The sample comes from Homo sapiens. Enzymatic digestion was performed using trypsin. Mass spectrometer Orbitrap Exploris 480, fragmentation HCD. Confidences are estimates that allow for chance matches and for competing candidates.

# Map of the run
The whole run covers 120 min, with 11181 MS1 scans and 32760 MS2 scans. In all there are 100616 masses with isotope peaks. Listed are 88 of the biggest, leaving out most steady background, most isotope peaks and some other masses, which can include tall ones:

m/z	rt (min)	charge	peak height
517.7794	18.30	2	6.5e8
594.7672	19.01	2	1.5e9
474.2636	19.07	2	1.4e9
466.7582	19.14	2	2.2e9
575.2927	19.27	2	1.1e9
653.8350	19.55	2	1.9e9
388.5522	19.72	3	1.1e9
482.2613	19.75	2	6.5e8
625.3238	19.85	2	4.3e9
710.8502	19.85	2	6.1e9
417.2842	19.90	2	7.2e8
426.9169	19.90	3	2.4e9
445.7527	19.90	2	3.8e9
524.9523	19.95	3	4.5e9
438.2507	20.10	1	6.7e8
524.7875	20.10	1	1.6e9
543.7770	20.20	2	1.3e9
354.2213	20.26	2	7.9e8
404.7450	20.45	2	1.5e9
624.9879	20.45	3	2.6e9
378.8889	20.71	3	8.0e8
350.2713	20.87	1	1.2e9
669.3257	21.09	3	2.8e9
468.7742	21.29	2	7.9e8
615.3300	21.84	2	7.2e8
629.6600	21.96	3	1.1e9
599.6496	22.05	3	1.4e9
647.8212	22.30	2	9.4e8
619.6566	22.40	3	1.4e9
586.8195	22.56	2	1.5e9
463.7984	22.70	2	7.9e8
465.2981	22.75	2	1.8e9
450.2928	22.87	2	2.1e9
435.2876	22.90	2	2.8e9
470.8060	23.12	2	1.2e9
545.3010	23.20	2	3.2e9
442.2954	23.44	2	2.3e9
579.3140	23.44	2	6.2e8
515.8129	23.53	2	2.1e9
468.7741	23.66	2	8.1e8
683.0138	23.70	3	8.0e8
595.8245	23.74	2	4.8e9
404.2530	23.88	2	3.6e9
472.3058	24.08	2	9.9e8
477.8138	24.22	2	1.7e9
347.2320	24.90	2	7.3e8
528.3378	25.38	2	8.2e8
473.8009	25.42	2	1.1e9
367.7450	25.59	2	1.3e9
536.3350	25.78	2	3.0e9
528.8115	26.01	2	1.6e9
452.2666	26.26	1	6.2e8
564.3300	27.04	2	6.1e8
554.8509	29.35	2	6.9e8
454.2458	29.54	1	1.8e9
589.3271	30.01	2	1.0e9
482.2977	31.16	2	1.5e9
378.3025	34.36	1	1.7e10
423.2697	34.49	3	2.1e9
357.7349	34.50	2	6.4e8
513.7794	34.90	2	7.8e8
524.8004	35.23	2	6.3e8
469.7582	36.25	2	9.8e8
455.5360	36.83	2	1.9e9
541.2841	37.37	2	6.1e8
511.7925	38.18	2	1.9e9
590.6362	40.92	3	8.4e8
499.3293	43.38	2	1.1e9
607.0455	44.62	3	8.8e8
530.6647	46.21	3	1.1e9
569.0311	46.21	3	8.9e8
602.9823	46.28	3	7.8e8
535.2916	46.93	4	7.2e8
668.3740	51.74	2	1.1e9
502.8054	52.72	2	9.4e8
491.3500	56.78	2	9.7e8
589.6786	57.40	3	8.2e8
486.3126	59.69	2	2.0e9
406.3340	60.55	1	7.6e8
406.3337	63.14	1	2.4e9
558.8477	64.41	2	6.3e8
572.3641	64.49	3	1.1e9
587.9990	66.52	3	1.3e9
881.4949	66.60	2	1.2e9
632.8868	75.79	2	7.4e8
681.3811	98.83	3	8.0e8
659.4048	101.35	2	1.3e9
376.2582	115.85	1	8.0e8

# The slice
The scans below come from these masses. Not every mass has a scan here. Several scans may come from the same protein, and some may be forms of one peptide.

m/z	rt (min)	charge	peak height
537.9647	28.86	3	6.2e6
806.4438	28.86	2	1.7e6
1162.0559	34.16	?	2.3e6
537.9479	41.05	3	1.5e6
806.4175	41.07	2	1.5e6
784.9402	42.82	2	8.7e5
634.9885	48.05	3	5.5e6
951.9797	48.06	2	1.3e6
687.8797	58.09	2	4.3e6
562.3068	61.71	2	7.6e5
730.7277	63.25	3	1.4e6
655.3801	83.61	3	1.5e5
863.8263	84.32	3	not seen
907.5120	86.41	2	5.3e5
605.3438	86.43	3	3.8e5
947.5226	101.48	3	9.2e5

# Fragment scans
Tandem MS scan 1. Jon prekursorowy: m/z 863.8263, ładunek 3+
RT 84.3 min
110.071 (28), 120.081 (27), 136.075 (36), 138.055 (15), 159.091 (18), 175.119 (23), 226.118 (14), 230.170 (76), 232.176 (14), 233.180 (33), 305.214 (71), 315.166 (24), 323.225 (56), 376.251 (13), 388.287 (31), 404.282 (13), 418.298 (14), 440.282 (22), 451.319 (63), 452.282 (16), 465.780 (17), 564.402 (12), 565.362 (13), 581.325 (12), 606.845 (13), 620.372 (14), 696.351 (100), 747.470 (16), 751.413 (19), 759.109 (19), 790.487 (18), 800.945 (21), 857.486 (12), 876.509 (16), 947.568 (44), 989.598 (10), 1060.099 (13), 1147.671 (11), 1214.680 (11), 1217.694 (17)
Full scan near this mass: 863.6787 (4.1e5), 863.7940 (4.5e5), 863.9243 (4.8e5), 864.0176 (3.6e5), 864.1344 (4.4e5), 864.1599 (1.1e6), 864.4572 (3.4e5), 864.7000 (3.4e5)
Assignment: [+304.2071]-FEDPK[+304.2071]FEVIEK[+304.2071]PQA
Posterior probability: 0.99
Annotated peaks: 120.081 = Imm-F | 305.214 = whole tag | 315.166 = y3 | 452.282 = b1 | 581.325 = b2 | 696.351 = b3 | 747.470 = y4 | 751.413 = b7++ | 800.945 = b8++ | 857.486 = b9++ | 876.509 = y5 | 947.568 = y11++ | 989.598 = y6 | 1217.694 = y8

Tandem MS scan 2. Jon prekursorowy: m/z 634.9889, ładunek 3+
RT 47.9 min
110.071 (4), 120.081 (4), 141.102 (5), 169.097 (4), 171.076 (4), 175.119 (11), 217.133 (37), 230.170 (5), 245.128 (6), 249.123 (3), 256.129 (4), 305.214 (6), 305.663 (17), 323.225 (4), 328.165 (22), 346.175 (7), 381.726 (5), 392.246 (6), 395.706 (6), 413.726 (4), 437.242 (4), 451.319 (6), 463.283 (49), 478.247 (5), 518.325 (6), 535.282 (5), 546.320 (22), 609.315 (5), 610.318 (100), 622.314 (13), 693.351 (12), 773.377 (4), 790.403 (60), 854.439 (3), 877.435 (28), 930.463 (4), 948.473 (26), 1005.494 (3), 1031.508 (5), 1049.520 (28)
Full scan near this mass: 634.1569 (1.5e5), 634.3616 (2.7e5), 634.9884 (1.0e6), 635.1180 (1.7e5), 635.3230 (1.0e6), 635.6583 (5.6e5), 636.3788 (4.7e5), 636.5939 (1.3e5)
Assignment: [+304.2071]-SAM[+15.9949]PFTASPASSTTAR
Posterior probability: 0.99
Annotated peaks: 120.081 = Imm-F | 141.102 = internal PA-CO | 169.097 = internal PA | 175.119 = y1 | 217.133 = internal PF-CO | 245.128 = internal PF | 249.123 = internal FT | 256.129 = internal ASP | 305.214 = whole tag | 328.165 = internal PFT-H2O | 346.175 = internal PFT | 392.246 = b1 | 395.706 = y8++ | 463.283 = b2 | 535.282 = y5 | 546.320 = b3-CH4SO | 610.318 = b3 | 622.314 = y6 | 693.351 = y7 | 773.377 = y8-NH3 | 790.403 = y8 | 854.439 = b5 | 877.435 = y9 | 930.463 = y10-H2O | 948.473 = y10 | 1031.508 = y11-H2O | 1049.520 = y11

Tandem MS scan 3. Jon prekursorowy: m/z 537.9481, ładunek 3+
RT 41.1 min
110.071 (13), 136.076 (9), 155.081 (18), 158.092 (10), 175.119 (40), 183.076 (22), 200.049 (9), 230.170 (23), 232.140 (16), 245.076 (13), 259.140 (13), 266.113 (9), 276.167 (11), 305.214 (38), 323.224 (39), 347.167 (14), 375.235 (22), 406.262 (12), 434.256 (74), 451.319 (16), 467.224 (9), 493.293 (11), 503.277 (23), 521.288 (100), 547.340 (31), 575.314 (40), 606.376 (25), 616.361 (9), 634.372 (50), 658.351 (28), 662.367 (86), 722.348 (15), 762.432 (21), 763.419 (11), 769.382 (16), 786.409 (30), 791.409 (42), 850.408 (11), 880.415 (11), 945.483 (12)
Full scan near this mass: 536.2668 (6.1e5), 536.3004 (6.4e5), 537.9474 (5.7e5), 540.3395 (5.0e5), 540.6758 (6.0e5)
Assignment: [+304.2071]-ESLQQM[+15.9949]AEVTR
Posterior probability: 0.99
Annotated peaks: 158.092 = y1-NH3 | 175.119 = y1 | 259.140 = y2-NH3 | 276.167 = y2 | 305.214 = whole tag | 375.235 = y3 | 406.262 = a1 | 434.256 = b1 | 493.293 = a2 | 503.277 = b2-H2O | 521.288 = b2 | 575.314 = y5 | 606.376 = a3 | 616.361 = b3-H2O | 634.372 = b3 | 658.351 = y6-CH4SO | 722.348 = y6 | 762.432 = b4 | 786.409 = y7-CH4SO | 850.408 = y7

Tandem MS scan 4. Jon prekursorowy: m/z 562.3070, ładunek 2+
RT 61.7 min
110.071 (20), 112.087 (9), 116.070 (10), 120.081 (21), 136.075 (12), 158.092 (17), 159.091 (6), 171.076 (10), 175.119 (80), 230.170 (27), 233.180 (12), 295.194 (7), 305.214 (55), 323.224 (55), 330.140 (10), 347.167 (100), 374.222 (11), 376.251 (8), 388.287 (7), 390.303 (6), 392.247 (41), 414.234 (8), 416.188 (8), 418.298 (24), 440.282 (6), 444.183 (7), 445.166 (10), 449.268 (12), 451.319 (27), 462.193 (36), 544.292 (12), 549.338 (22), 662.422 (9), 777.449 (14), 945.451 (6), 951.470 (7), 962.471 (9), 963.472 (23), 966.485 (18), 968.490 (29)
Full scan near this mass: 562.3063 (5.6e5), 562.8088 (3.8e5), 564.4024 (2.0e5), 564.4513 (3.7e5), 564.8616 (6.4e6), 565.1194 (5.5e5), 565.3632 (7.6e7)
Assignment: [+304.2071]-LMLDGDR
Posterior probability: 0.98
Annotated peaks: 112.087 = Imm-R-NH3 | 158.092 = y1-NH3 | 175.119 = y1 | 305.214 = whole tag | 330.140 = y3-NH3 | 347.167 = y3 | 390.303 = a1 | 418.298 = b1 | 444.183 = y4-H2O | 445.166 = y4-NH3 | 462.193 = y4 | 549.338 = b2 | 662.422 = b3 | 777.449 = b4

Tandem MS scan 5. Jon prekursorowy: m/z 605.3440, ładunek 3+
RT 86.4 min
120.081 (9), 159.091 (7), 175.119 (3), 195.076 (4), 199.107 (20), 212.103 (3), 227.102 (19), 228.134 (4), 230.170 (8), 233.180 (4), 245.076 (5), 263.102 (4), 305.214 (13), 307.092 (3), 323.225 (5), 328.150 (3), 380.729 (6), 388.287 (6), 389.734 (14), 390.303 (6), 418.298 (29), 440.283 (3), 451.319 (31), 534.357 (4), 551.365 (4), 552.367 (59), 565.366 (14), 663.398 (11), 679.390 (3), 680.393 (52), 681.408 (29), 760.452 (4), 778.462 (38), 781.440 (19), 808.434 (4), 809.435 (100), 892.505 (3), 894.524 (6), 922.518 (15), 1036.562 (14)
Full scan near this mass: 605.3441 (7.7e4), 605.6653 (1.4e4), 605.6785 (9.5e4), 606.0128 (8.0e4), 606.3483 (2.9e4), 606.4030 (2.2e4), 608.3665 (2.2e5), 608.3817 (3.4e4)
Assignment: [+304.2071]-LFDEINPETK[+304.2071]
Posterior probability: 0.99
Annotated peaks: 120.081 = Imm-F | 199.107 = internal PE-CO | 212.103 = internal NP | 227.102 = internal PE | 228.134 = internal IN | 245.076 = internal DE | 263.102 = internal FD | 305.214 = whole tag | 328.150 = internal PET | 380.729 = y4-H2O++ | 389.734 = y4++ | 390.303 = a1 | 418.298 = b1 | 451.319 = y1 | 534.357 = y2-H2O | 552.367 = y2 | 565.366 = b2 | 663.398 = y3-H2O | 680.393 = b3 | 681.408 = y3 | 760.452 = y4-H2O | 778.462 = y4 | 781.440 = a4 | 809.435 = b4 | 892.505 = y5 | 894.524 = a5 | 922.518 = b5 | 1036.562 = b6

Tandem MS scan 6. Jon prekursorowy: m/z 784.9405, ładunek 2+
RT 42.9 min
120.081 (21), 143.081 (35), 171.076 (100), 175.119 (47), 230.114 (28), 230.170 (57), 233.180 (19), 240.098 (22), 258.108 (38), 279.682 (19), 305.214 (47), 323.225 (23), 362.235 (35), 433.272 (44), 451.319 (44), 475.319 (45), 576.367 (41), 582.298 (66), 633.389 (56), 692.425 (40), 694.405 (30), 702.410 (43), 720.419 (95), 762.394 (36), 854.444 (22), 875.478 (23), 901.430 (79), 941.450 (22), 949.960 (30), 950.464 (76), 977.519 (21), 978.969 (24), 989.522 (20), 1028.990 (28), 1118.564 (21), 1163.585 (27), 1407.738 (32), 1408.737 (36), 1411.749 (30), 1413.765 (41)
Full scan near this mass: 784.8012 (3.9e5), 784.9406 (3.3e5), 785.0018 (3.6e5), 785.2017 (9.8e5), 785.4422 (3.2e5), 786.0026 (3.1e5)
Assignment: [+304.2071]-QAEELNEK[+304.2071]
Posterior probability: 0.90
Annotated peaks: 305.214 = whole tag | 433.272 = b1 | 451.319 = y1 | 694.405 = y3 | 762.394 = b4 | 875.478 = b5 | 989.522 = b6 | 1118.564 = b7

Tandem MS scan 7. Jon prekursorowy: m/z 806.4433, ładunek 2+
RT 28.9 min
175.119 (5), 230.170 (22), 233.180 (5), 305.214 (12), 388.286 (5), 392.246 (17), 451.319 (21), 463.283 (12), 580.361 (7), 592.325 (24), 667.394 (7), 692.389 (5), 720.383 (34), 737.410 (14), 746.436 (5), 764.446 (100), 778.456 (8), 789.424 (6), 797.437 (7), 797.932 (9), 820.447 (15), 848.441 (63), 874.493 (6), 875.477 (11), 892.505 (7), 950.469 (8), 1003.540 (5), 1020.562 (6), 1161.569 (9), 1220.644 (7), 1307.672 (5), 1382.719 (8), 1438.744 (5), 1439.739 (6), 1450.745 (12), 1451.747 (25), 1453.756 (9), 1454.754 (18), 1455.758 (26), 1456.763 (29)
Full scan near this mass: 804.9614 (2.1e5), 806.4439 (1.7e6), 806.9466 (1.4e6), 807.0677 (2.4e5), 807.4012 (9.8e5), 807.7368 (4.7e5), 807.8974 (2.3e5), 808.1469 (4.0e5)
Assignment: [+304.2071]-SAEQQPSEK[+304.2071]
Posterior probability: 0.99
Annotated peaks: 305.214 = whole tag | 392.246 = b1 | 451.319 = y1 | 463.283 = b2 | 580.361 = y2 | 592.325 = b3 | 667.394 = y3 | 692.389 = a4 | 720.383 = b4 | 746.436 = y4-H2O | 764.446 = y4 | 797.437 = precursor-H2O++ | 797.932 = precursor-NH3++ | 820.447 = a5 | 848.441 = b5 | 874.493 = y5-H2O | 875.477 = y5-NH3 | 892.505 = y5 | 1003.540 = y6-NH3 | 1020.562 = y6 | 1161.569 = b8 | 1220.644 = y8

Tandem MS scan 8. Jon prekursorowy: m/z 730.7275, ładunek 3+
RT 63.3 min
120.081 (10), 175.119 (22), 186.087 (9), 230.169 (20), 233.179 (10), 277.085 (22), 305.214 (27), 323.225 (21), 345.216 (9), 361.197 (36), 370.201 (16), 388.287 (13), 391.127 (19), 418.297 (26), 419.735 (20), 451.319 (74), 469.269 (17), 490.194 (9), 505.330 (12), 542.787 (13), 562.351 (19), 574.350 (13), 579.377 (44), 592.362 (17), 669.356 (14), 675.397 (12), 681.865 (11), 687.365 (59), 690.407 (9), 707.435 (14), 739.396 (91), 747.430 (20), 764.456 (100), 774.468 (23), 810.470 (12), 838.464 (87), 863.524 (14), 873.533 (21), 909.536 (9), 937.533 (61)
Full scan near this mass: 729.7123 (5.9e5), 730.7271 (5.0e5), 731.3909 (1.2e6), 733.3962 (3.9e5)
Assignment: [+304.2071]-ISSM[+15.9949]VVM[+15.9949]ENVGQQK[+304.2071]
Posterior probability: 0.99
Annotated peaks: 186.087 = internal GQ | 277.085 = internal M[+15.9949]E | 305.214 = whole tag | 391.127 = internal M[+15.9949]EN | 418.297 = b1 | 451.319 = y1 | 490.194 = internal VM[+15.9949]EN | 505.330 = b2 | 562.351 = y2-NH3 | 574.350 = b3-H2O | 579.377 = y2 | 592.362 = b3 | 675.397 = b4-CH4SO | 690.407 = y3-NH3 | 707.435 = y3 | 739.396 = b4 | 747.430 = y4-NH3 | 764.456 = y4 | 774.468 = b5-CH4SO | 810.470 = a5 | 838.464 = b5 | 863.524 = y5 | 873.533 = b6-CH4SO | 909.536 = a6 | 937.533 = b6

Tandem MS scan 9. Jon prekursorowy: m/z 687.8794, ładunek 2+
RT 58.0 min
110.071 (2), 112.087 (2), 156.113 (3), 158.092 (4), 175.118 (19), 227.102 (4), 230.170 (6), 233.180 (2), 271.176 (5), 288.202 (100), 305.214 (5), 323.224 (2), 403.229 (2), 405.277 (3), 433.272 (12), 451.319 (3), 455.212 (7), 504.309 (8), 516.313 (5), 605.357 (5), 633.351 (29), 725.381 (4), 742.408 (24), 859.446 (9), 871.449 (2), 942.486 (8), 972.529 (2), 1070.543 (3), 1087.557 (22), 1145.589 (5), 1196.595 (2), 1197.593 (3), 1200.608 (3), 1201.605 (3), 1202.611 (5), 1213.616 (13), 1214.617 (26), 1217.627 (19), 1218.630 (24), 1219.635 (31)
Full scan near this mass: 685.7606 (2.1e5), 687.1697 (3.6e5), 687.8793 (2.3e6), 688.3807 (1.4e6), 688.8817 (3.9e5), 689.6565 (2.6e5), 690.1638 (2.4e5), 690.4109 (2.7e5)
Assignment: [+304.2071]-QAEPELDLR
Posterior probability: 0.99
Annotated peaks: 112.087 = Imm-R-NH3 | 158.092 = y1-NH3 | 175.118 = y1 | 227.102 = internal EP | 271.176 = y2-NH3 | 288.202 = y2 | 305.214 = whole tag | 403.229 = y3 | 405.277 = a1 | 433.272 = b1 | 455.212 = internal PELD | 504.309 = b2 | 516.313 = y4 | 605.357 = a3 | 633.351 = b3 | 725.381 = y6-NH3 | 742.408 = y6 | 859.446 = b5 | 871.449 = y7 | 942.486 = y8 | 972.529 = b6 | 1087.557 = b7

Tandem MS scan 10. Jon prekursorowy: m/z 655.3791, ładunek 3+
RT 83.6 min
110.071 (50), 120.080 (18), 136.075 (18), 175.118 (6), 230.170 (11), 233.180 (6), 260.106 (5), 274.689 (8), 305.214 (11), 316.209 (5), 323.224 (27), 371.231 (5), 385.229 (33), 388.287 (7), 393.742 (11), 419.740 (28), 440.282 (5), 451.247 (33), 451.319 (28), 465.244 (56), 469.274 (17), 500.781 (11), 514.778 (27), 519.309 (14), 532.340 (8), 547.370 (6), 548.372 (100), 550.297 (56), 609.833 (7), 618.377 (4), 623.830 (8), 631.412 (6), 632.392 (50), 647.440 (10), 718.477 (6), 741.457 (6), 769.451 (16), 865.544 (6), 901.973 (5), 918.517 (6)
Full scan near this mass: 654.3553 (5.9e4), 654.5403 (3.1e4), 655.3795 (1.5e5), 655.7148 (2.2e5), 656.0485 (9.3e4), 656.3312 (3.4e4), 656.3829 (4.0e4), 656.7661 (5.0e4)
Assignment: [+304.2071]-DVLHC[+57.0215]VAFAVPK[+304.2071]
Posterior probability: 0.99
Annotated peaks: 110.071 = Imm-H | 120.080 = Imm-F | 260.106 = internal C[+57.0215]V | 274.689 = y2++ | 305.214 = whole tag | 385.229 = b4++ | 451.319 = y1 | 465.244 = b5++ | 514.778 = b6++ | 519.309 = b2 | 548.372 = y2 | 550.297 = b7++ | 623.830 = b8++ | 632.392 = b3 | 647.440 = y3 | 718.477 = y4 | 741.457 = a4 | 769.451 = b4 | 865.544 = y5

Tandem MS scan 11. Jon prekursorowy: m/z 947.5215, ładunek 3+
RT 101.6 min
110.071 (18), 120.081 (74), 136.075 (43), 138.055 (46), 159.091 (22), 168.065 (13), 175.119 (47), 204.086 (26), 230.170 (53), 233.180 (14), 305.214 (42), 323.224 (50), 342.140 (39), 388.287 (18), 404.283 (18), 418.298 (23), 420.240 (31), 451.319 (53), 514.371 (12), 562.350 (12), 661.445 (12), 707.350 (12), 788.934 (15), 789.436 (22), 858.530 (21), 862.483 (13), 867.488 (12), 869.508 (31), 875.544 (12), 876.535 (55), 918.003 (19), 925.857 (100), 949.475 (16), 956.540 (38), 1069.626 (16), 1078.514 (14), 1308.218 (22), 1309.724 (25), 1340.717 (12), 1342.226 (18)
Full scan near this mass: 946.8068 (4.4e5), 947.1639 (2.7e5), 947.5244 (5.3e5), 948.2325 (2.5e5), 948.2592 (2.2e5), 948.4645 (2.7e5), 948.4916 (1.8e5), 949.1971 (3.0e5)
Assignment: [+304.2071]-DGETLEELM[+15.9949]K[+304.2071]LSPEELLLR selected as M+1
Posterior probability: 0.99
Annotated peaks: 175.119 = y1 | 305.214 = whole tag | 420.240 = b1 | 514.371 = y4 | 707.350 = b4 | 869.508 = y7 | 925.857 = precursor-CH4SO+++ | 949.475 = b6 | 956.540 = y8 | 1069.626 = y9 | 1078.514 = b7

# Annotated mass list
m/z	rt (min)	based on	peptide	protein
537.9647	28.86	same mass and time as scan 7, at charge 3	[+304.2071]-SAEQQPSEK[+304.2071]	CAST (or a close relative)
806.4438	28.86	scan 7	[+304.2071]-SAEQQPSEK[+304.2071]	CAST (or a close relative)
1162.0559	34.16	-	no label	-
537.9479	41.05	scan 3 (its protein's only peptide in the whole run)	[+304.2071]-ESLQQM[+15.9949]AEVTR	PRKCSH (rests on one peptide)
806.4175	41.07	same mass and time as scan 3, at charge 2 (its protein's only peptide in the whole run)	[+304.2071]-ESLQQM[+15.9949]AEVTR	PRKCSH (rests on one peptide)
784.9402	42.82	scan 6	[+304.2071]-QAEELNEK[+304.2071]	RECQL
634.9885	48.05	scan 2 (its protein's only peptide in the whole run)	[+304.2071]-SAM[+15.9949]PFTASPASSTTAR	PDLIM1 (rests on one peptide)
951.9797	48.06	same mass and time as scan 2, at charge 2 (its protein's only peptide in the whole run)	[+304.2071]-SAM[+15.9949]PFTASPASSTTAR	PDLIM1 (rests on one peptide)
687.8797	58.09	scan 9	[+304.2071]-QAEPELDLR	CAST (or a close relative)
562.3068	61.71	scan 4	[+304.2071]-LMLDGDR	PLS3
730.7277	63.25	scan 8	[+304.2071]-ISSM[+15.9949]VVM[+15.9949]ENVGQQK[+304.2071]	RECQL
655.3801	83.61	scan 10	[+304.2071]-DVLHC[+57.0215]VAFAVPK[+304.2071]	A2M
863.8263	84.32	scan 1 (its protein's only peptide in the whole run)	[+304.2071]-FEDPK[+304.2071]FEVIEK[+304.2071]PQA	ATP5PF (rests on one peptide)
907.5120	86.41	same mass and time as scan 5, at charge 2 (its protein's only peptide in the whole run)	[+304.2071]-LFDEINPETK[+304.2071]	SERPINA10 (rests on one peptide)
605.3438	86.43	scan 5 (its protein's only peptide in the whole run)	[+304.2071]-LFDEINPETK[+304.2071]	SERPINA10 (rests on one peptide)
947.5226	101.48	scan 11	[+304.2071]-DGETLEELM[+15.9949]K[+304.2071]LSPEELLLR selected as M+1	PLS3

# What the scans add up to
- Scans 4 and 11: 2 peptides of Plastin-3 (PLS3, P13797). These scans cover residues 60-66 and 257-275 of its 630 residues.
- Scans 6 and 8: 2 peptides of ATP-dependent DNA helicase Q1 (RECQL, P46063). These scans cover residues 426-439 and 502-509 of its 649 residues.
- Scans 7 and 9: 2 peptides of Isoform 5 of Calpastatin (CAST, P20810-5). These scans cover residues 148-156 and 350-358 of its 756 residues. Each could also come from a close relative.